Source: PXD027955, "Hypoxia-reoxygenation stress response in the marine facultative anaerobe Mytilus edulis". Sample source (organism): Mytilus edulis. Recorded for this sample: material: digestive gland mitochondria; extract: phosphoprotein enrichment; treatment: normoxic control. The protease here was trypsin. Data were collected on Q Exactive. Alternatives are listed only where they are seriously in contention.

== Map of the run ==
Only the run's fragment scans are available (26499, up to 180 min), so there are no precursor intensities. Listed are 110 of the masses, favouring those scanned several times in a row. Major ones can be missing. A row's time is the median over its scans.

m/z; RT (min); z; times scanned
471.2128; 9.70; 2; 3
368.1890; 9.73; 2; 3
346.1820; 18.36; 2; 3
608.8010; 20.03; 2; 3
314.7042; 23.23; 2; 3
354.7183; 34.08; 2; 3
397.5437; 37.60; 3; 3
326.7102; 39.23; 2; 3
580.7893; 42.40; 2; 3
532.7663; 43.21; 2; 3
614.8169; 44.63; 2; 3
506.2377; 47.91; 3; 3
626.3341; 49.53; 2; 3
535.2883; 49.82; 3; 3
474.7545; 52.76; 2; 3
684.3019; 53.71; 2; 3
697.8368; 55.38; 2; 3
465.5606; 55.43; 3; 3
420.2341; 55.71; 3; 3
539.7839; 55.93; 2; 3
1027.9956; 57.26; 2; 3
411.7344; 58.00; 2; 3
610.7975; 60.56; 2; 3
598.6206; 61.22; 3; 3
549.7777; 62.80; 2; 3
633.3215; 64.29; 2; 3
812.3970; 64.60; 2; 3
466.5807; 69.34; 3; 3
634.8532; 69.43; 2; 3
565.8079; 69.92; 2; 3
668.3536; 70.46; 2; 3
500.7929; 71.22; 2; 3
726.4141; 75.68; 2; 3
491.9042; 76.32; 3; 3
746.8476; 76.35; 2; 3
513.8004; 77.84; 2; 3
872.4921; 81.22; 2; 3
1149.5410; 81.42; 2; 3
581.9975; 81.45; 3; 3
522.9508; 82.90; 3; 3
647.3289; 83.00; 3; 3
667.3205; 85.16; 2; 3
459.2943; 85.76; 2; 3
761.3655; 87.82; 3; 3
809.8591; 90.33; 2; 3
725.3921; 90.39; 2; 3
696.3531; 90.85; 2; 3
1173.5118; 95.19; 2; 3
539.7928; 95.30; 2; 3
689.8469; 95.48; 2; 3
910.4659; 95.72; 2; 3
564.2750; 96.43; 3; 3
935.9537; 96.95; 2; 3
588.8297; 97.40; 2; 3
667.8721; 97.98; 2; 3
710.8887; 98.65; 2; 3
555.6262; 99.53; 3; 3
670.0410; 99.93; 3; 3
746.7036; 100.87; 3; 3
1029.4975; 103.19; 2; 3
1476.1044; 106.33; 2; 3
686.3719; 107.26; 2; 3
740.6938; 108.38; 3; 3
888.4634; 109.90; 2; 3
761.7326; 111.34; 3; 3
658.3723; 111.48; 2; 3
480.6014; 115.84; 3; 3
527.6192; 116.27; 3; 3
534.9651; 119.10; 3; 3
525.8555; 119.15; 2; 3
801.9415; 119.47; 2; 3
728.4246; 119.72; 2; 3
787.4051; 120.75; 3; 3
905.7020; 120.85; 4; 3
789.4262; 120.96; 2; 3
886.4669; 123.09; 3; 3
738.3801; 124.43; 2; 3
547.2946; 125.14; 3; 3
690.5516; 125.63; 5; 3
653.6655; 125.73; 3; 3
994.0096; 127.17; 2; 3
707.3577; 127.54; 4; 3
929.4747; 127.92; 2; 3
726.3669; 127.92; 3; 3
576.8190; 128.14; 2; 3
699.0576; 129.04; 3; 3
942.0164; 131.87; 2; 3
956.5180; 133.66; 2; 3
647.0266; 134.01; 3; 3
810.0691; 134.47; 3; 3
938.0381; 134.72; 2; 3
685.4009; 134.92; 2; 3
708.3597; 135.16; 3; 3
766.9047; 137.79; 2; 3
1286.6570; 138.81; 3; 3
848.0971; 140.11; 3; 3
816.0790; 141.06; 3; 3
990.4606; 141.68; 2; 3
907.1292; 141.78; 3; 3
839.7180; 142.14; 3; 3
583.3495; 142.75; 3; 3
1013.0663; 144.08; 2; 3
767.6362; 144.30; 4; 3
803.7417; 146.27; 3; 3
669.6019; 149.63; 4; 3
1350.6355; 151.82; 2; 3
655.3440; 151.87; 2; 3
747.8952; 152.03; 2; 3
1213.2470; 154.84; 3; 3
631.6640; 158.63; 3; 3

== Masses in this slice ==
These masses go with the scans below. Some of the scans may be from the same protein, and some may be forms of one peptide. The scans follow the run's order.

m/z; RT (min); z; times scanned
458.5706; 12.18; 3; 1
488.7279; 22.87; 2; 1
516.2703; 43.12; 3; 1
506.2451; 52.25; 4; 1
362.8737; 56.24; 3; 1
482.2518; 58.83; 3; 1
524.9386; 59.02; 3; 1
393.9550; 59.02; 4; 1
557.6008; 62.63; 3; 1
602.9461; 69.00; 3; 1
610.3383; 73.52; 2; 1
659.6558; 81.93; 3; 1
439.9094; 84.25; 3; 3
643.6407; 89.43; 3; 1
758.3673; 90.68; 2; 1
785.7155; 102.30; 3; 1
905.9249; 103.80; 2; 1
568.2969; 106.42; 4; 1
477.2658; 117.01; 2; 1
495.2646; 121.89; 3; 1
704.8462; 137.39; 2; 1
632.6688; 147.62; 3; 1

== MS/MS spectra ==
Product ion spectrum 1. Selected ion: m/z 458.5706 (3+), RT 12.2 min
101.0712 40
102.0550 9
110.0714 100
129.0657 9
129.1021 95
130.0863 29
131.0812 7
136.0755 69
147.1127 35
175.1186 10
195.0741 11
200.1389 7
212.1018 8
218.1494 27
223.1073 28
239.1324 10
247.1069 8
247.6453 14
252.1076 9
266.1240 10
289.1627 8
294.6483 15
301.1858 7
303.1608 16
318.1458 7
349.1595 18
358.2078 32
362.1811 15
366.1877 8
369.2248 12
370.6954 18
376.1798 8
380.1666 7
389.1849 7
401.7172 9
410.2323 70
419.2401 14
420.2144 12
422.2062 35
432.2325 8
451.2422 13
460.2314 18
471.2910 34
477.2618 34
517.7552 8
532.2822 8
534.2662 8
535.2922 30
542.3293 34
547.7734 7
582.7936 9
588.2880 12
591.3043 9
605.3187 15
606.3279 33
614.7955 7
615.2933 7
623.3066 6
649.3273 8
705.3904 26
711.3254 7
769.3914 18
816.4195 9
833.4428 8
Peak annotations: 147.1127 = y1 +K | 218.1494 = y2 +A | 422.2062 = y4 +GM(ox) | 535.2922 = y5 +L | 606.3279 = y6 +A | 769.3914 = y7 +Y | 517.7552 = y9++ +HQ | 623.3066 = y11++ +PN | 477.2618 = b4 | 239.1324 = b4++ | 605.3187 = b5 +Q | 303.1608 = b5++ | 420.2144 = b7++ +YA | 129.1021 = y1-H2O | 130.0863 = y1-NH3 | 200.1389 = y2-H2O | 301.1858 = y3-CH4SO | 358.2078 = y4-CH4SO | 471.2910 = y5-CH4SO | 542.3293 = y6-CH4SO | 705.3904 = y7-CH4SO | 591.3043 = y11-CH4SO++ | 614.7955 = y11-NH3++ | 460.2314 = b4-NH3 | 588.2880 = b5-NH3 | 294.6483 = b5-NH3++ | 376.1798 = b6-NH3++ | 212.1018 = PN internal | 252.1076 = NH internal | 266.1240 = HQ internal | 318.1458 = LGM(ox) internal | 349.1595 = PNH internal | 380.1666 = NHQ internal | 389.1849 = ALGM(ox) internal | 711.3254 = PNHQYA internal | 101.0712 = imm. Q | 110.0714 = imm. H | 136.0755 = imm. Y | 615.2933 = y11-NH3++ isotope
Sequences that fit: {"KPNHQYALGM(ox)AK": 0.99}
Source protein: SH2 domain-containing protein (MEDL_4658, A0A8S3PZY1)

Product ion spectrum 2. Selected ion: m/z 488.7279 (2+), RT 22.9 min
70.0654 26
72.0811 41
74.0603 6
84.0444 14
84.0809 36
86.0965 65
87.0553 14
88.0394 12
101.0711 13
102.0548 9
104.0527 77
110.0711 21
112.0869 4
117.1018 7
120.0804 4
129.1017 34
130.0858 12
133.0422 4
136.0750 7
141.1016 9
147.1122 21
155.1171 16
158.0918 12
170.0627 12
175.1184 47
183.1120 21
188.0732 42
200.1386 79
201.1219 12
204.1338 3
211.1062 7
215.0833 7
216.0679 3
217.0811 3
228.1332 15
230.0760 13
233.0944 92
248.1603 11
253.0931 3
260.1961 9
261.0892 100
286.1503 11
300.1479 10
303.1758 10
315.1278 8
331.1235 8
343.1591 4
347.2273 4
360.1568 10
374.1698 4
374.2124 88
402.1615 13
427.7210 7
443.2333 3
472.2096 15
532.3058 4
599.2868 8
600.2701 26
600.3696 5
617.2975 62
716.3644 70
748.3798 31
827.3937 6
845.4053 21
Peak annotations: 175.1184 = y1 +R | 303.1758 = y2 +Q | 374.2124 = y3 +A | 617.2975 = y5 +QN(deam) | 716.3644 = y6 +V | 845.4053 = y7 +E | 261.0892 = b2 +ME | 360.1568 = b3 +V | 158.0918 = y1-NH3 | 286.1503 = y2-NH3 | 472.2096 = y4-NH3 | 600.2701 = y5-NH3 | 827.3937 = y7-H2O | 233.0944 = a2 | 200.1386 = VQ-CO internal | 228.1332 = VQ internal | 315.1278 = QN(deam)A internal | 343.1591 = VQN(deam) internal | 72.0811 = imm. V | 84.0444 = imm. E-H2O | 101.0711 = imm. Q | 102.0548 = imm. E | 104.0527 = imm. M | 112.0869 = imm. R-NH3
Sequences that fit: {"MEVQN(deam)AQR": 0.95}
Source protein: ATP synthase subunit b (MEDL_26226, A0A8S3S1F7)

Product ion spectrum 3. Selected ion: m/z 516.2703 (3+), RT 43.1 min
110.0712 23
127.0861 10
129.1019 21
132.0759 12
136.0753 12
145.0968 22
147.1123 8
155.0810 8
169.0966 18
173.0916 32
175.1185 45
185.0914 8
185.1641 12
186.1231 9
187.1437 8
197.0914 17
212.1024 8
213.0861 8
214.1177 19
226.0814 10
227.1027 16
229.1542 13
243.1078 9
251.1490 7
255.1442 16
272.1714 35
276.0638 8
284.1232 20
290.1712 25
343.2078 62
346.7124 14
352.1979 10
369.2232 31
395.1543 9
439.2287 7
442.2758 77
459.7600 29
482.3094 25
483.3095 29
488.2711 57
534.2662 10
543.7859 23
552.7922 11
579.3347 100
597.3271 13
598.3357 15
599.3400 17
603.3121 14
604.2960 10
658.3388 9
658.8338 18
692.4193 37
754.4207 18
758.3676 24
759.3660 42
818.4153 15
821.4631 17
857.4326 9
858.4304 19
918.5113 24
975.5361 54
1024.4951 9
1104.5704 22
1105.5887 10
Peak annotations: 175.1185 = y1 +R | 272.1714 = y2 +P | 343.2078 = y3 +A | 442.2758 = y4 +V | 579.3347 = y5 +H | 290.1712 = y5++ | 692.4193 = y6 +L | 346.7124 = y6++ | 821.4631 = y7 +E | 918.5113 = y8 +P | 459.7600 = y8++ | 975.5361 = y9 +G | 488.2711 = y9++ | 1104.5704 = y10 +E | 552.7922 = y10++ | 603.3121 = y11++ +T | 214.1177 = b2 +VN | 255.1442 = y2-NH3 | 543.7859 = y10-H2O++ | 658.3388 = y12-H2O++ | 658.8338 = y12-NH3++ | 197.0914 = b2-NH3 | 186.1231 = a2 | 127.0861 = GP-CO internal | 155.0810 = GP internal | 169.0966 = AP internal | 227.1027 = PE internal | 243.1078 = NQ internal | 251.1490 = LH internal | 284.1232 = EGP internal | 110.0712 = imm. H
Sequences that fit: {"VNQTEGPELHVAPR": 0.99}
Source protein: APH1 (MEDL_11523, A0A8S3QPT2)

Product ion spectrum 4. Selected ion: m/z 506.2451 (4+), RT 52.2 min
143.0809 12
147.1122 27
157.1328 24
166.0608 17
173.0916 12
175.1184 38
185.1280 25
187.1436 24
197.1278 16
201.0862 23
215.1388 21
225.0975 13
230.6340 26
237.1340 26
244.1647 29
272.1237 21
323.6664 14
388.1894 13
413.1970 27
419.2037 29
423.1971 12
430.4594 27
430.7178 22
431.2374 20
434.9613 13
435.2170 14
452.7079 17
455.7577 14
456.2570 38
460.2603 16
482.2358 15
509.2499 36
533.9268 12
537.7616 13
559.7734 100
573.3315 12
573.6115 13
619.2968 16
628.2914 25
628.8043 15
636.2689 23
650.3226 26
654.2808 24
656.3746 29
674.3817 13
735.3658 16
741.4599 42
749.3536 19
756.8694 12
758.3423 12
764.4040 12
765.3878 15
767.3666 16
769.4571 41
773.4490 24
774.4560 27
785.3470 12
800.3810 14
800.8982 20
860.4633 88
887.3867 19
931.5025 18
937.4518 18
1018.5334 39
Peak annotations: 175.1184 = y1 +R | 460.2603 = y3 +RE | 230.6340 = y3++ | 323.6664 = y5++ +AD | 388.1894 = y6++ +E | 452.7079 = y7++ +E | 509.2499 = y8++ +L | 419.2037 = y10+++ +HT | 756.8694 = y13++ +GSL | 800.3810 = y14++ +S | 533.9268 = y14+++ | 434.9613 = y15++++ +H | 423.1971 = b4 | 654.2808 = b7 +SGS | 767.3666 = b8 +L | 573.6115 = b16+++ | 758.3423 = y6-NH3 | 887.3867 = y7-NH3 | 619.2968 = y10-H2O++ | 636.2689 = b7-H2O | 749.3536 = b8-H2O
Sequences that fit: {"DGLHSGSLHTLEEADRER": 0.99}
Source protein: FAS1 domain-containing protein (MEDL_61382, A0A8S3V683)

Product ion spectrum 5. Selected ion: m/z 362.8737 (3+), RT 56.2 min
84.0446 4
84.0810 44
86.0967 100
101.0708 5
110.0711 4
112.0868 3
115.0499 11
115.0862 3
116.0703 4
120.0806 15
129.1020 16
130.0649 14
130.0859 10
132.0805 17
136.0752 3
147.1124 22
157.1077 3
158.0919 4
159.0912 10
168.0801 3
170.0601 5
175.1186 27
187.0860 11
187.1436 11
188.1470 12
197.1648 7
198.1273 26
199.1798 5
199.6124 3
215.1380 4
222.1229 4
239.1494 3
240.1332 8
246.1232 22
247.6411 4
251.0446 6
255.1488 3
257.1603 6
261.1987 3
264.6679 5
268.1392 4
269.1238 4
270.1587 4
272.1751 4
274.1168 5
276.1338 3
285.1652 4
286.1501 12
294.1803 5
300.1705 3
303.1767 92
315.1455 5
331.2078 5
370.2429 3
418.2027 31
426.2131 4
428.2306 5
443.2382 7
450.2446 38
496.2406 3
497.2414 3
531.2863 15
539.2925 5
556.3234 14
Peak annotations: 175.1186 = y1 +R | 303.1767 = y2 +Q | 418.2027 = y3 +D | 531.2863 = y4 +L | 257.1603 = b2 +KQ | 443.2382 = b3 +W | 222.1229 = b3++ | 556.3234 = b4 +L | 157.1077 = y1-H2O | 158.0919 = y1-NH3 | 285.1652 = y2-H2O | 286.1501 = y2-NH3 | 239.1494 = b2-H2O | 240.1332 = b2-NH3 | 120.0806 = b2-H2O++ | 426.2131 = b3-NH3 | 539.2925 = b4-NH3 | 272.1751 = WL-CO internal | 300.1705 = WL internal | 315.1455 = QW internal | 428.2306 = QWL internal | 84.0446 = imm. Q-NH3 | 84.0810 = imm. K-NH3 | 86.0967 = imm. L/I | 101.0708 = imm. Q | 112.0868 = imm. R-NH3 | 159.0912 = imm. W
Sequences that fit: {"KQWLLDQR": 0.99}
Source protein: NDUFB6 (MEDL_17043, A0A8S3R5L2)

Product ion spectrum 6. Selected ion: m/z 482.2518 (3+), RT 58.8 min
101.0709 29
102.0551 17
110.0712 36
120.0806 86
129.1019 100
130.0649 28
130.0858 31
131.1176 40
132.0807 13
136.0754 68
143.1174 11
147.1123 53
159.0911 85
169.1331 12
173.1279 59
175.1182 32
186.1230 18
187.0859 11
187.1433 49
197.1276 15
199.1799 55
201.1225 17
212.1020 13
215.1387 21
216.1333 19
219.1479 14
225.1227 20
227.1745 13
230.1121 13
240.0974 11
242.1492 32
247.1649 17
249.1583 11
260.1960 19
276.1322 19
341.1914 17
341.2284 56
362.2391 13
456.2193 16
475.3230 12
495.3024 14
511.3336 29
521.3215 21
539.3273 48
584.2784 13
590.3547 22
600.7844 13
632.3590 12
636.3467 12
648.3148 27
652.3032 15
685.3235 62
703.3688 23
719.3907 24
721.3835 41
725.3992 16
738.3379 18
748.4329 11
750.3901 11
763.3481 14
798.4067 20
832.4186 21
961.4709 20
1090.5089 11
Peak annotations: 147.1123 = y1 +K | 341.1914 = y3 +GH | 456.2193 = y4 +D | 584.2784 = y5 +Q | 685.3235 = y6 +T | 798.4067 = y7 +I | 961.4709 = y8 +Y | 1090.5089 = y9 +E | 227.1745 = b2 +IL | 129.1019 = y1-H2O | 130.0858 = y1-NH3 | 600.7844 = y10-H2O++ | 199.1799 = a2 | 101.0709 = imm. Q | 102.0551 = imm. E | 110.0712 = imm. H | 136.0754 = imm. Y
Sequences that fit: {"ILQEYITQDGHK": 0.99}
Source protein: AP1M (MEDL_4739, A0A8S3Q0U3)

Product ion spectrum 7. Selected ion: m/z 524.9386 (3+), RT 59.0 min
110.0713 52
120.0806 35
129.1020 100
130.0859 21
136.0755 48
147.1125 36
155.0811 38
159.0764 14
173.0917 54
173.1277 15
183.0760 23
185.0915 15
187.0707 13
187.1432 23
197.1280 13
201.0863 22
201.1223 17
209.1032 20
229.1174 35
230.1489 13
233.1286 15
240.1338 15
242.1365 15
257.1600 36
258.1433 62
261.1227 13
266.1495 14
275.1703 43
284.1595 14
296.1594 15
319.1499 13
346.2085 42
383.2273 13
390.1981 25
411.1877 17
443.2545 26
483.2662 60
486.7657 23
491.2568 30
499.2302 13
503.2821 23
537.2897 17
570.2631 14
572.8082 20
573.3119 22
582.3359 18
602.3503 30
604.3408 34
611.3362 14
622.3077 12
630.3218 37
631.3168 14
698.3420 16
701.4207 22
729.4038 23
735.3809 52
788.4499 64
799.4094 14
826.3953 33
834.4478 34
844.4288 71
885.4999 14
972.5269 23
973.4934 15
Peak annotations: 147.1125 = y1 +K | 275.1703 = y2 +Q | 346.2085 = y3 +A | 483.2662 = y4 +H | 242.1365 = y4++ | 582.3359 = y5 +V | 729.4038 = y6 +F | 844.4288 = y7 +D | 972.5269 = y8 +K | 486.7657 = y8++ | 537.2897 = y9++ +T | 572.8082 = y10++ +A | 630.3218 = y11++ +D | 201.0863 = b2 +EA | 129.1020 = y1-H2O | 130.0859 = y1-NH3 | 257.1600 = y2-H2O | 258.1433 = y2-NH3 | 183.0760 = b2-H2O | 296.1594 = b3-H2O | 411.1877 = b4-H2O | 826.3953 = b8-H2O | 173.0917 = a2 | 159.0764 = DA-CO internal | 187.0707 = DA internal | 201.1223 = LD-CO internal | 209.1032 = HA internal | 229.1174 = LD internal | 230.1489 = TK internal | 499.2302 = DFVH internal | 110.0713 = imm. H | 120.0806 = imm. F | 573.3119 = y10++ isotope
Sequences that fit: {"EALDATKDFVHAQK": 0.99}
Source protein: ATP synthase subunit b (MEDL_26226, A0A8S3S1F7)
Probable co-eluting peptide: YPSVVIDQK, 2+, precursor 524.79. Ions: 261.1227 = b2 | 390.1981 = y3 | 503.2821 = y4 | 602.3503 = y5 | 701.4207 = y6 | 788.4499 = y7 | 885.4999 = y8

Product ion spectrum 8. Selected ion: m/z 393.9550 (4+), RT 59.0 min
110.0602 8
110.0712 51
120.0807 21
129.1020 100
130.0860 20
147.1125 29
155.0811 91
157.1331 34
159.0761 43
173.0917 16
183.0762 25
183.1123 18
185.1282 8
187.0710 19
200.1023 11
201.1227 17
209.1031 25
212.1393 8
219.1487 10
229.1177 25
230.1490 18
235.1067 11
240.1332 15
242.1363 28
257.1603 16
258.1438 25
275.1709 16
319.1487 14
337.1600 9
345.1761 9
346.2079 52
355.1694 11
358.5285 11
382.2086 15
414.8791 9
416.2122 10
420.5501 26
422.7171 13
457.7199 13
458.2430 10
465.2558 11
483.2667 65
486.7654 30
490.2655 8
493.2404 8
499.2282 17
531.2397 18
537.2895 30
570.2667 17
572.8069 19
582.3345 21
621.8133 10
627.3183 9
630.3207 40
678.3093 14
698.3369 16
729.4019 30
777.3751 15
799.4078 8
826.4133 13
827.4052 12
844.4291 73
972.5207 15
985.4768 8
The same neutral mass as scan 7, at another charge and at about the same time. The peaks in common include scan 7's y5, y6, y7, y8, y8++, y9++, y10++ and y11++.
Peak annotations: 147.1125 = y1 +K | 275.1709 = y2 +Q | 346.2079 = y3 +A | 483.2667 = y4 +H | 242.1363 = y4++ | 582.3345 = y5 +V | 729.4019 = y6 +F | 844.4291 = y7 +D | 422.7171 = y7++ | 972.5207 = y8 +K | 486.7654 = y8++ | 537.2895 = y9++ +T | 358.5285 = y9+++ | 572.8069 = y10++ +A | 382.2086 = y10+++ | 630.3207 = y11++ +D | 420.5501 = y11+++ | 458.2430 = y12+++ +L | 129.1020 = y1-H2O | 130.0860 = y1-NH3 | 257.1603 = y2-H2O | 258.1438 = y2-NH3 | 465.2558 = y4-H2O | 826.4133 = y7-H2O | 827.4052 = y7-NH3 | 621.8133 = y11-NH3++ | 183.0762 = b2-H2O | 173.0917 = a2 | 157.1331 = AL-CO internal | 159.0761 = DA-CO internal | 185.1282 = AL internal | 187.0710 = DA internal | 200.1023 = AQ internal | 201.1227 = LD-CO internal | 209.1031 = HA internal | 212.1393 = TK-H2O internal | 229.1177 = LD internal | 230.1490 = TK internal | 337.1600 = HAQ internal | 345.1761 = TKD internal | 416.2122 = DATK internal | 490.2655 = KDFV internal | 499.2282 = DFVH internal | 110.0712 = imm. H | 120.0807 = imm. F
Sequences that fit: {"EALDATKDFVHAQK": 0.99}
Source protein: ATP synthase subunit b (MEDL_26226, A0A8S3S1F7)

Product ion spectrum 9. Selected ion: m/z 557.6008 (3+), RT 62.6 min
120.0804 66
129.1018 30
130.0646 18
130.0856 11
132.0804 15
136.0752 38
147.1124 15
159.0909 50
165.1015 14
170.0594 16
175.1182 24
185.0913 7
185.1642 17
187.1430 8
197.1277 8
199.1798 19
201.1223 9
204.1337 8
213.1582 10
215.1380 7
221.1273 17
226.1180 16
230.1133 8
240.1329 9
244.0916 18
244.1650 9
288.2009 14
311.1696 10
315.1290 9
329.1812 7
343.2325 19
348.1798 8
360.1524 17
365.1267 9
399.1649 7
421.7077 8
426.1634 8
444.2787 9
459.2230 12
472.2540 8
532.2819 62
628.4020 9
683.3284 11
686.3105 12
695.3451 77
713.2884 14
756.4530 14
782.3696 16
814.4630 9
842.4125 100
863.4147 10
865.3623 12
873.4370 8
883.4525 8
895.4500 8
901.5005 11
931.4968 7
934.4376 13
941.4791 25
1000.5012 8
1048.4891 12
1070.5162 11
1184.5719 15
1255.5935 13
Peak annotations: 175.1182 = y1 +R | 532.2819 = y4 +GK(cam)D | 695.3451 = y5 +Y | 348.1798 = y5++ | 842.4125 = y6 +F | 421.7077 = y6++ | 941.4791 = y7 +V | 1070.5162 = y8 +E | 1184.5719 = y9 +N | 1255.5935 = y10 +A | 683.3284 = y11-H2O++ | 399.1649 = b3-NH3 | 713.2884 = b6-NH3 | 230.1133 = TQ internal | 244.0916 = NE internal | 315.1290 = ANE internal | 120.0804 = imm. F | 136.0752 = imm. Y | 159.0909 = imm. W
Sequences that fit: {"WTQANEVFYGK(cam)DR": 0.70}
Source protein: ATP synthase subunit b (MEDL_26226, A0A8S3S1F7), if the peptide is right

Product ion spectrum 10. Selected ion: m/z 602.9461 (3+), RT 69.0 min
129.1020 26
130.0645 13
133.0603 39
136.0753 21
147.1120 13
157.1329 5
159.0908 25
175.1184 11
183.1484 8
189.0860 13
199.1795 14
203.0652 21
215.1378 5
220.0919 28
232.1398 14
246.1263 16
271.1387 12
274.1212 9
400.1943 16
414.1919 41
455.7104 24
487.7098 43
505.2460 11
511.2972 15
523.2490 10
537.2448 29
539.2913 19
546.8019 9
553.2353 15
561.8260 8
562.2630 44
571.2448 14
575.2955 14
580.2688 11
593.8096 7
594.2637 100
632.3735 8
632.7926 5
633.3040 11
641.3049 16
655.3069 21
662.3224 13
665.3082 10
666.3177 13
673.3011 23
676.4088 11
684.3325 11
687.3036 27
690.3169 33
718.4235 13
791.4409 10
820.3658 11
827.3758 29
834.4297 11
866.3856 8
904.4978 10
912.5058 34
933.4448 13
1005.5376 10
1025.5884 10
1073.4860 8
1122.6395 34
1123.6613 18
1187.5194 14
Peak annotations: 133.0603 = y1 +N | 220.0919 = y2 +S | 690.3169 = b5 | 827.3758 = b6 +H | 414.1919 = b6++ | 487.7098 = b7++ +M(ox) | 1073.4860 = b8 +V | 537.2448 = b8++ | 1187.5194 = b9 +N | 594.2637 = b9++ | 687.3036 = b10++ +W | 203.0652 = y2-NH3 | 662.3224 = a5 | 400.1943 = VNW internal | 159.0908 = imm. W
Sequences that fit: {"RFEQEHM(ox)VNWITSN": 0.99}
Source protein: ATP synthase subunit b (MEDL_26226, A0A8S3S1F7)

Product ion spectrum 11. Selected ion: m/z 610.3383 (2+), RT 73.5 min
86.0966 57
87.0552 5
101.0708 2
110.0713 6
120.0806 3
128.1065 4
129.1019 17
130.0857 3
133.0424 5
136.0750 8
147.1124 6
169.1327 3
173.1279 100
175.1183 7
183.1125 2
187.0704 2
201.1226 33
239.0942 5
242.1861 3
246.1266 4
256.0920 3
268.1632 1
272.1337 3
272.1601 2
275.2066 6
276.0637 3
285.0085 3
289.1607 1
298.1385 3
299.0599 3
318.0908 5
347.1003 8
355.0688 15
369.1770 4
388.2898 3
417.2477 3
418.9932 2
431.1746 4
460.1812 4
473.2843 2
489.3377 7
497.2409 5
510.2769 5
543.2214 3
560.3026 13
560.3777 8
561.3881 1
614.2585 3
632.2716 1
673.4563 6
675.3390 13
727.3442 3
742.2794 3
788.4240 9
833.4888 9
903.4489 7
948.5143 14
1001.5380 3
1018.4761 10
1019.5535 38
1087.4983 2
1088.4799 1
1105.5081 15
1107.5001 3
Peak annotations: 147.1124 = y1 +K | 275.2066 = y2 +K | 388.2898 = y3 +L | 489.3377 = y4 +T | 560.3777 = y5 +A | 673.4563 = y6 +I | 833.4888 = y7 +C(cam) | 417.2477 = y7++ | 948.5143 = y8 +D | 1019.5535 = y9 +A | 510.2769 = y9++ | 201.1226 = b2 +SI | 272.1601 = b3 +A | 129.1019 = y1-H2O | 130.0857 = y1-NH3 | 1001.5380 = y9-H2O | 183.1125 = b2-H2O | 369.1770 = b4-H2O | 173.1279 = a2 | 187.0704 = AD internal | 242.1861 = LK internal | 276.0637 = DC(cam) internal | 347.1003 = ADC(cam) internal | 460.1812 = IADC(cam) internal | 86.0966 = imm. L/I | 133.0424 = imm. C(cam)
Sequences that fit: {"SIADC(cam)IATLKK": 0.99}
Source protein: ATP synthase subunit b (MEDL_26226, A0A8S3S1F7)
Probable co-eluting peptide: ISDDLDSALNR, 2+, precursor 609.80. Ions: 175.1183 = y1 | 289.1607 = y2 | 431.1746 = b4 | 473.2843 = y4 | 675.3390 = y6 | 788.4240 = y7 | 903.4489 = y8 | 1018.4761 = y9 | 1105.5081 = y10

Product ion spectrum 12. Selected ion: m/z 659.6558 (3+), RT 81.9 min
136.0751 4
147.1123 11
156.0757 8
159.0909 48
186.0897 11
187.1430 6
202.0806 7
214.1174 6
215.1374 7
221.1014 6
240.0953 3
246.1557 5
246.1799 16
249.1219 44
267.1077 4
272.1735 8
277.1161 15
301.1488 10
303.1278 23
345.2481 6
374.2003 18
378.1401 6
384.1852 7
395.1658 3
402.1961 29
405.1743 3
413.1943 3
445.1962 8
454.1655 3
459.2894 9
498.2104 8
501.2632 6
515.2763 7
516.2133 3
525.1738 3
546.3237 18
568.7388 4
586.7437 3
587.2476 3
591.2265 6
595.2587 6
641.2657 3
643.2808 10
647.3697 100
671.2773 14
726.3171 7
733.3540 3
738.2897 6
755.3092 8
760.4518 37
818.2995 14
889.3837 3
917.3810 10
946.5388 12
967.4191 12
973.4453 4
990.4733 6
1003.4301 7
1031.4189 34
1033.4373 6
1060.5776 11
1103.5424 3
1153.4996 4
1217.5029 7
Peak annotations: 147.1123 = y1 +K | 246.1799 = y2 +V | 345.2481 = y3 +V | 459.2894 = y4 +N | 546.3237 = y5 +S | 647.3697 = y6 +T | 760.4518 = y7 +I | 946.5388 = y8 +W | 1060.5776 = y9 +N | 277.1161 = b2 +FE | 405.1743 = b3 +Q | 671.2773 = b5 +EH | 818.2995 = b6 +M(ox) | 917.3810 = b7 +V | 1031.4189 = b8 +N | 516.2133 = b8++ | 1217.5029 = b9 +W | 967.4191 = b8-CH4SO | 1153.4996 = b9-CH4SO | 249.1219 = a2 | 643.2808 = a5 | 889.3837 = a7 | 1003.4301 = a8 | 187.1430 = IT-CO internal | 202.0806 = SN internal | 214.1174 = VN internal | 215.1374 = IT internal | 267.1077 = EH internal | 301.1488 = SNV internal | 303.1278 = TSN internal | 395.1658 = QEH internal | 402.1961 = TSNV internal | 498.2104 = HM(ox)VN internal | 159.0909 = imm. W
Sequences that fit: {"FEQEHM(ox)VNWITSNVVK": 0.99}
Source protein: ATP synthase subunit b (MEDL_26226, A0A8S3S1F7)

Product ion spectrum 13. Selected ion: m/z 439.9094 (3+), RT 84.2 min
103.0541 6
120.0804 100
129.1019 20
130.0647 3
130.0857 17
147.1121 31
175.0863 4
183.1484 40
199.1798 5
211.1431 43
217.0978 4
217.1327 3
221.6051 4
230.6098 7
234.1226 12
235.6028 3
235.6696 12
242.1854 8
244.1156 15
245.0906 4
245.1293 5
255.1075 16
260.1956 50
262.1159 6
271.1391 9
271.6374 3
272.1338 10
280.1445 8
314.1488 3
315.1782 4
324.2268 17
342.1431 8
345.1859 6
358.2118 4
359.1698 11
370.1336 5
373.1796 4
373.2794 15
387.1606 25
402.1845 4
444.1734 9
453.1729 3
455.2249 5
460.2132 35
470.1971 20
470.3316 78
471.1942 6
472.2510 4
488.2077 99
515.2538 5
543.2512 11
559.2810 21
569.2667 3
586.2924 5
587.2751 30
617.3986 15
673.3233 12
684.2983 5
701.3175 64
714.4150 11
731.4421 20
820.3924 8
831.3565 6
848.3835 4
Peak annotations: 147.1121 = y1 +K | 260.1956 = y2 +L | 373.2794 = y3 +I | 470.3316 = y4 +P | 235.6696 = y4++ | 617.3986 = y5 +F | 731.4421 = y6 +N | 272.1338 = b2 +DR | 387.1606 = b3 +D | 488.2077 = b4 +T | 587.2751 = b5 +V | 701.3175 = b6 +N | 848.3835 = b7 +F | 129.1019 = y1-H2O | 130.0857 = y1-NH3 | 242.1854 = y2-H2O | 714.4150 = y6-NH3 | 255.1075 = b2-NH3 | 370.1336 = b3-NH3 | 470.1971 = b4-H2O | 235.6028 = b4-H2O++ | 569.2667 = b5-H2O | 684.2983 = b6-NH3 | 831.3565 = b7-NH3 | 359.1698 = a3 | 460.2132 = a4 | 559.2810 = a5 | 673.3233 = a6 | 820.3924 = a7 | 183.1484 = PI-CO internal | 211.1431 = PI internal | 217.1327 = FP-CO internal | 234.1226 = NF-CO internal | 245.1293 = FP internal | 262.1159 = NF internal | 324.2268 = PIL internal | 358.2118 = FPI internal | 373.1796 = RDT internal | 472.2510 = RDTV internal | 120.0804 = imm. F
Sequences that fit: {"DRDTVNFPILK": 0.99}
Source protein: ATP synthase subunit b (MEDL_26226, A0A8S3S1F7)

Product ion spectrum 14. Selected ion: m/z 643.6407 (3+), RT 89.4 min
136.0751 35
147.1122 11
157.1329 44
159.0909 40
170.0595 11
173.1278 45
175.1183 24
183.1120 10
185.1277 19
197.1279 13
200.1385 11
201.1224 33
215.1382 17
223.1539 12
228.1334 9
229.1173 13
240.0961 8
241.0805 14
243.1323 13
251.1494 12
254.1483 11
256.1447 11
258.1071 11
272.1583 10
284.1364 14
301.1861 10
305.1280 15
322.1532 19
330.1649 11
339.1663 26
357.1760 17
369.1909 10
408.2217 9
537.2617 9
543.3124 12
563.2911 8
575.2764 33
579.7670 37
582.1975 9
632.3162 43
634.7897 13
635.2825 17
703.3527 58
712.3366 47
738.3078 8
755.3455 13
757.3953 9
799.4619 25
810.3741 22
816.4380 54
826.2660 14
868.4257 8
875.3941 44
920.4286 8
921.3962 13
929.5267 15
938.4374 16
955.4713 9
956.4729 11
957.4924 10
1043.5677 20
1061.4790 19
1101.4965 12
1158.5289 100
Peak annotations: 175.1183 = y1 +R | 575.2764 = y5 | 712.3366 = y6 +H | 875.3941 = y7 +Y | 1061.4790 = y8 +W | 1158.5289 = y9 +P | 579.7670 = y9++ | 185.1277 = b2 +AL | 272.1583 = b3 +S | 868.4257 = b8 | 634.7897 = y10-H2O++ | 635.2825 = y10-NH3++ | 920.4286 = y15-H2O++ | 254.1483 = b3-H2O | 157.1329 = a2 | 330.1649 = SLE internal | 136.0751 = imm. Y | 159.0909 = imm. W
Sequences that fit: {"ALSLEEQPWYHGEVDR": 0.99}
Source protein: SH2 domain-containing protein (MEDL_4658, A0A8S3PZY1)

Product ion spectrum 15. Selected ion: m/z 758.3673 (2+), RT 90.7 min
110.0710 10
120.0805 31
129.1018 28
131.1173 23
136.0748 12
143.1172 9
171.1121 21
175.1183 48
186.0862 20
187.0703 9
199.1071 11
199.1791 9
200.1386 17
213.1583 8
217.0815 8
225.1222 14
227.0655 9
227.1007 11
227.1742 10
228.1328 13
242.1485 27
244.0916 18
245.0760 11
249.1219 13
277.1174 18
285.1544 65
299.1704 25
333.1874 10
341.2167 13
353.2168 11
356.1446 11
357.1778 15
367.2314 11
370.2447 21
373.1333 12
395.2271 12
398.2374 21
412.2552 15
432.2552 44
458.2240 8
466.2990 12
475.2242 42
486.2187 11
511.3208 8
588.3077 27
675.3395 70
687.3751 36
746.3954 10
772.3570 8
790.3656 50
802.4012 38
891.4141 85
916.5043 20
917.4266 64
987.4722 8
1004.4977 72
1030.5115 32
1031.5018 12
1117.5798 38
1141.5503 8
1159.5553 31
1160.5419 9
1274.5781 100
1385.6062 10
Peak annotations: 175.1183 = y1 +R | 475.2242 = y4 +GQD | 588.3077 = y5 +I | 687.3751 = y6 +V | 802.4012 = y7 +D | 917.4266 = y8 +D | 1030.5115 = y9 +I | 1159.5553 = y10 +E | 1274.5781 = y11 +D | 242.1485 = b2 +IQ | 357.1778 = b3 +D | 486.2187 = b4 +E | 1141.5503 = y10-H2O | 1385.6062 = y12-NH3 | 225.1222 = b2-NH3 | 458.2240 = a4 | 299.1704 = IGQ internal | 373.1333 = QDE internal | 398.2374 = VIGQ internal
Sequences that fit: {"IQDEIDDVIGQDR": 0.99}
Source protein: CYP17A (MEDL_50300, A0A8S3TW66)

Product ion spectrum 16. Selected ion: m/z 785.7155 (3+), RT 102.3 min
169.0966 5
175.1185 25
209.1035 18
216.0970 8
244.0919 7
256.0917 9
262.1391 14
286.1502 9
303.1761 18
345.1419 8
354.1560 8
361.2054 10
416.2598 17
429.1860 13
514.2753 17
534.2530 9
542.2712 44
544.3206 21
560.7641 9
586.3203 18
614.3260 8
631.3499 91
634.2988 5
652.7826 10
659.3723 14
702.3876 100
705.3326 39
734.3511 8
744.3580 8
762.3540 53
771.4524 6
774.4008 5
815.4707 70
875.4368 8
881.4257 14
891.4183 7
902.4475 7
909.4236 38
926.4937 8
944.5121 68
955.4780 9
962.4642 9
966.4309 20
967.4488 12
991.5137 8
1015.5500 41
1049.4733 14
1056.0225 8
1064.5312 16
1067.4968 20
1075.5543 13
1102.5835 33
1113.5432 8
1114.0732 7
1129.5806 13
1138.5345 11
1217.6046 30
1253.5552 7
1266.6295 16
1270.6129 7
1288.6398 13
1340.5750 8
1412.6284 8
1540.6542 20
Peak annotations: 175.1185 = y1 +R | 303.1761 = y2 +Q | 416.2598 = y3 +L | 544.3206 = y4 +Q | 631.3499 = y5 +S | 702.3876 = y6 +A | 815.4707 = y7 +L | 944.5121 = y8 +E | 1015.5500 = y9 +A | 1102.5835 = y10 +S | 1217.6046 = y11 +D | 1288.6398 = y12 +A | 209.1035 = b2 +HA | 429.1860 = b4 +YG | 542.2712 = b5 +I | 705.3326 = b6 +Y | 762.3540 = b7 +G | 909.4236 = b8 +F | 1067.4968 = b10 +GT | 534.2530 = b10++ | 1138.5345 = b11 +A | 1253.5552 = b12 +D | 1340.5750 = b13 +S | 1540.6542 = b15 +AE | 286.1502 = y2-NH3 | 614.3260 = y5-NH3 | 926.4937 = y8-H2O | 354.1560 = b3-H2O | 891.4183 = b8-H2O | 1049.4733 = b10-H2O | 560.7641 = b11-H2O++ | 514.2753 = a5 | 881.4257 = a8 | 216.0970 = SQ internal | 345.1419 = GTAD internal
Sequences that fit: {"HAYGIYGFGTADSAELASQLQR": 0.99}
Source protein: UspA domain-containing protein (MEDL_33617, A0A8S3SU36)

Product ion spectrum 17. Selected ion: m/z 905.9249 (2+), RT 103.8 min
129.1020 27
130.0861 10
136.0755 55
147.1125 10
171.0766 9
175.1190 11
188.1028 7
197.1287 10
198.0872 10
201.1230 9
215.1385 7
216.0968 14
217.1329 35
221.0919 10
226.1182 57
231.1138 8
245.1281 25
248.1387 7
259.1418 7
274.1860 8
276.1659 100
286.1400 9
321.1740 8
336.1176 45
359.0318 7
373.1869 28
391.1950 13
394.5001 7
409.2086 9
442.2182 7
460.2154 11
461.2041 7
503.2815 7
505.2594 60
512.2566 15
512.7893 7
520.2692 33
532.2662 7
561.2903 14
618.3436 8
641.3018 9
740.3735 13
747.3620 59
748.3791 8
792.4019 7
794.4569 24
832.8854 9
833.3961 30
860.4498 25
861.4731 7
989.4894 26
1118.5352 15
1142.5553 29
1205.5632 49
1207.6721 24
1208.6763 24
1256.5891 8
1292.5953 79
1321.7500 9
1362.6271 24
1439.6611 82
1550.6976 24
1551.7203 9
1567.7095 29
Peak annotations: 147.1125 = y1 +K | 512.2566 = y4 +AYM | 641.3018 = y5 +E | 740.3735 = y6 +V | 221.0919 = b2 +YG | 336.1176 = b3 +D | 129.1020 = y1-H2O | 130.0861 = y1-NH3 | 505.2594 = y9-H2O++ | 136.0755 = imm. Y
Sequences that fit: {"YGDLGYNSTVVEAYMK isolated at M+1": 0.80}
Source protein: NADH dehydrogenase [ubiquinone] 1 beta subcomplex subunit 10 (MEDL_31146, A0A8S3SAQ3), if the peptide is right

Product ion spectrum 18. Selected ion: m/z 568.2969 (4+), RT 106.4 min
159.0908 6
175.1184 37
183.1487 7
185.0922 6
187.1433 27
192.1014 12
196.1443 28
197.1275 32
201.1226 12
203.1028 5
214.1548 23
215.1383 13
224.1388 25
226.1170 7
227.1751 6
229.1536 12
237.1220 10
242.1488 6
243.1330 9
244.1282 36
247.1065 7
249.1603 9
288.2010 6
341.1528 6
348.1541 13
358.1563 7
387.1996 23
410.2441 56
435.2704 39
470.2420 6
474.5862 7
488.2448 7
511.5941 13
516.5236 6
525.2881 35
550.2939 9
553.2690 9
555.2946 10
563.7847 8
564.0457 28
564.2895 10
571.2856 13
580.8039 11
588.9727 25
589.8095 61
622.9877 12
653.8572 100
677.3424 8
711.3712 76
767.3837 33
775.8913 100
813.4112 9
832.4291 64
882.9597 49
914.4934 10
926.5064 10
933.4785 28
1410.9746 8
Peak annotations: 175.1184 = y1 +R | 288.2010 = y2 +I | 435.2704 = y3 +F | 550.2939 = y4 +D | 410.2441 = y6++ +LR | 525.2881 = y8++ +TE | 589.8095 = y9++ +E | 653.8572 = y10++ +K | 711.3712 = y11++ +D | 474.5862 = y11+++ | 775.8913 = y12++ +E | 832.4291 = y13++ +L | 555.2946 = y13+++ | 882.9597 = y14++ +T | 588.9727 = y14+++ | 933.4785 = y15++ +T | 242.1488 = b2 +QL | 580.8039 = y9-H2O++ | 767.3837 = y12-NH3++ | 224.1388 = b2-H2O | 387.1996 = b3-H2O | 488.2448 = b4-H2O | 214.1548 = a2 | 185.0922 = TT-H2O internal | 187.1433 = TL-CO internal | 197.1275 = TL-H2O internal | 203.1028 = TT internal | 215.1383 = TL internal | 243.1330 = LE internal | 244.1282 = DK internal
Sequences that fit: {"QLYTTLEDKETELRDFIR": 0.99}
Source protein: SAM domain-containing protein (MEDL_6633, A0A8S3Q6T4)

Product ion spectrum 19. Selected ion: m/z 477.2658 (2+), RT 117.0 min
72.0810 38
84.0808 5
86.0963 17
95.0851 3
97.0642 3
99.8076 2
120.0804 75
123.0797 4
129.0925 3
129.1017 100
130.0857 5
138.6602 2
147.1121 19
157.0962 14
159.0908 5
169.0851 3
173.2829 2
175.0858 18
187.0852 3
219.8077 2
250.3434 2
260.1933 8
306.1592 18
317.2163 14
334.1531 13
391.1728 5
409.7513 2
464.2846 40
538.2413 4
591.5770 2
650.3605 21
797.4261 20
Peak annotations: 147.1121 = y1 +K | 260.1933 = y2 +L | 317.2163 = y3 +G | 464.2846 = y4 +F | 650.3605 = y5 +W | 797.4261 = y6 +F | 157.0962 = b2 +GV | 130.0857 = y1-NH3 | 129.1017 = a2 | 306.1592 = FW-CO internal | 334.1531 = FW internal | 391.1728 = WFG internal | 538.2413 = FWFG internal | 72.0810 = imm. V | 84.0808 = imm. K-NH3 | 86.0963 = imm. L/I | 120.0804 = imm. F | 159.0908 = imm. W
Sequences that fit: {"GVFWFGLK": 0.99}
Source protein: CYP17A (MEDL_50300, A0A8S3TW66)

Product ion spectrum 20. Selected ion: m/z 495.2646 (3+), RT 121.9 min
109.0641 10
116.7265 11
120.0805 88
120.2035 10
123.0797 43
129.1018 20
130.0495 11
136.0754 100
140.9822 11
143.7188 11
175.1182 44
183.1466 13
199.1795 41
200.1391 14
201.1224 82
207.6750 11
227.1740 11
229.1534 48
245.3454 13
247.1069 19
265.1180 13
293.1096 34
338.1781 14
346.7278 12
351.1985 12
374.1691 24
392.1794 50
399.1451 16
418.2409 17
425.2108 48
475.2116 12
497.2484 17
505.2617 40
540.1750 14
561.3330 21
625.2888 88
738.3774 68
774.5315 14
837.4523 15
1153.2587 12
Peak annotations: 175.1182 = y1 +R | 338.1781 = y2 +Y | 425.2108 = y3 +S | 625.2888 = y5 +EA | 738.3774 = y6 +L | 293.1096 = b2 +EY | 392.1794 = b3 +V | 505.2617 = b4 +L | 374.1691 = b3-H2O | 265.1180 = a2 | 199.1795 = LL-CO internal | 227.1740 = LL internal | 136.0754 = imm. Y
Sequences that fit: {"EYVLLQLEASYR": 0.99}
Source protein: ATP synthase subunit b (MEDL_26226, A0A8S3S1F7)

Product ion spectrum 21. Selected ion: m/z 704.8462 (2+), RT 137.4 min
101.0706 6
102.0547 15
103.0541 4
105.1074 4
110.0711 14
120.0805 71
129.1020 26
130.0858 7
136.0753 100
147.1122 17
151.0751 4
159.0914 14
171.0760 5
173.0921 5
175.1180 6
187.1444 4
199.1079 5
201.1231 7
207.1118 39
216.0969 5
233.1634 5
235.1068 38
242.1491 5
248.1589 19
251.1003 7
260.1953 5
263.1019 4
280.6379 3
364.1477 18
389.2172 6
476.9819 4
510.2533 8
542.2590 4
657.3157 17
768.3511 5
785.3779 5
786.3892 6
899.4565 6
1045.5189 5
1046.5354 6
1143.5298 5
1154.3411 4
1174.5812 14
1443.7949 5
Peak annotations: 147.1122 = y1 +K | 248.1589 = y2 +T | 510.2533 = y4 +FD | 657.3157 = y5 +F | 785.3779 = y6 +Q | 1045.5189 = y8 +FL | 1174.5812 = y9 +E | 235.1068 = b2 +YA | 364.1477 = b3 +E | 129.1020 = y1-H2O | 130.0858 = y1-NH3 | 768.3511 = y6-NH3 | 207.1118 = a2 | 242.1491 = LQ internal | 263.1019 = FD internal | 389.2172 = FLQ internal | 101.0706 = imm. Q | 102.0547 = imm. E | 120.0805 = imm. F | 136.0753 = imm. Y
Sequences that fit: {"YAEFLQFFDTK": 0.99}
Source protein: EF-hand domain-containing protein (MEDL_57602, A0A8S3UHL9)

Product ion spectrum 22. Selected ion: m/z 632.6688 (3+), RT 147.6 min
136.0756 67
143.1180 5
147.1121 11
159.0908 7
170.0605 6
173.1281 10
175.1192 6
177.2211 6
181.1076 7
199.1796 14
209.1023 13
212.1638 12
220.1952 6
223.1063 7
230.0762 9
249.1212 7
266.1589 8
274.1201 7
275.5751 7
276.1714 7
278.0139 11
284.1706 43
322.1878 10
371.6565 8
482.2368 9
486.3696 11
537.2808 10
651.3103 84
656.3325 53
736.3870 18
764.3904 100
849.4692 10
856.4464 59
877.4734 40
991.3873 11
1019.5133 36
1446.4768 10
Peak annotations: 147.1121 = y1 +K | 284.1706 = y2 +H | 656.3325 = y6 | 856.4464 = y8 +SL | 1019.5133 = y9 +Y | 209.1023 = b2 +HA | 322.1878 = b3 +L | 651.3103 = b6 +VDD | 764.3904 = b7 +I | 877.4734 = b8 +L | 266.1589 = y2-H2O | 181.1076 = a2 | 136.0756 = imm. Y
Sequences that fit: {"HALVDDILYSLGLSDHK": 0.99}
Source protein: ABCG1 (MEDL_22375, A0A8S3RJC9)

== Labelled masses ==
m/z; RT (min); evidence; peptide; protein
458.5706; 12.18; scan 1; KPNHQYALGM(ox)AK; SH2 domain-containing protein (A0A8S3PZY1)
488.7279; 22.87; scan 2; MEVQN(deam)AQR; ATP synthase subunit b (A0A8S3S1F7)
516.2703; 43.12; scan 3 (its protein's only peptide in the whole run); VNQTEGPELHVAPR; APH1 (A0A8S3QPT2) (rests on one peptide)
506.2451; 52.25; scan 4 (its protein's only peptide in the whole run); DGLHSGSLHTLEEADRER; FAS1 domain-containing protein (A0A8S3V683) (rests on one peptide)
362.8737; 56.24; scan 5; KQWLLDQR; NDUFB6 (A0A8S3R5L2)
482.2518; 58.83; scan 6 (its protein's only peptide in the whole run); ILQEYITQDGHK; AP1M (A0A8S3Q0U3) (rests on one peptide)
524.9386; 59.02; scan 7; EALDATKDFVHAQK; ATP synthase subunit b (A0A8S3S1F7)
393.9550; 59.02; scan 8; EALDATKDFVHAQK; ATP synthase subunit b (A0A8S3S1F7)
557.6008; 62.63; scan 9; WTQANEVFYGK(cam)DR (uncertain); ATP synthase subunit b (A0A8S3S1F7), if the peptide is right
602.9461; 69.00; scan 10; RFEQEHM(ox)VNWITSN; ATP synthase subunit b (A0A8S3S1F7)
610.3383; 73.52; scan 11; SIADC(cam)IATLKK; ATP synthase subunit b (A0A8S3S1F7)
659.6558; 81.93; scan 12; FEQEHM(ox)VNWITSNVVK; ATP synthase subunit b (A0A8S3S1F7)
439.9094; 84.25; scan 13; DRDTVNFPILK; ATP synthase subunit b (A0A8S3S1F7)
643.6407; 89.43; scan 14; ALSLEEQPWYHGEVDR; SH2 domain-containing protein (A0A8S3PZY1)
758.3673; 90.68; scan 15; IQDEIDDVIGQDR; CYP17A (A0A8S3TW66)
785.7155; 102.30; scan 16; HAYGIYGFGTADSAELASQLQR; UspA domain-containing protein (A0A8S3SU36)
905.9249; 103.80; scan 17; YGDLGYNSTVVEAYMK isolated at M+1 (uncertain); NADH dehydrogenase [ubiquinone] 1 beta subcomplex subunit 10 (A0A8S3SAQ3), if the peptide is right
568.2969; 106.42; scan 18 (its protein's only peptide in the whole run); QLYTTLEDKETELRDFIR; SAM domain-containing protein (A0A8S3Q6T4) (rests on one peptide)
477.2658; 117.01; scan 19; GVFWFGLK; CYP17A (A0A8S3TW66)
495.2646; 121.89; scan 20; EYVLLQLEASYR; ATP synthase subunit b (A0A8S3S1F7)
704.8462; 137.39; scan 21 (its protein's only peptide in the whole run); YAEFLQFFDTK; EF-hand domain-containing protein (A0A8S3UHL9) (rests on one peptide)
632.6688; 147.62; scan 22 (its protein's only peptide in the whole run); HALVDDILYSLGLSDHK; ABCG1 (A0A8S3RJC9) (rests on one peptide)

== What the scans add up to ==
- Scans 1 and 14: 2 peptides of SH2 domain-containing protein (MEDL_4658, A0A8S3PZY1). These scans cover residues 192-207 and 255-266 of its 302 residues.
- Scans 2, 7, 8, 10, 11, 12, 13 and 20: 7 peptides of ATP synthase subunit b (MEDL_26226, A0A8S3S1F7). These scans cover residues 69-79, 192-217, 235-259 and 269-279 of its 288 residues. Scan 9 may belong here too.
- Scans 15 and 19: 2 peptides of CYP17A (MEDL_50300, A0A8S3TW66). These scans cover residues 35-42 and 324-336 of its 430 residues.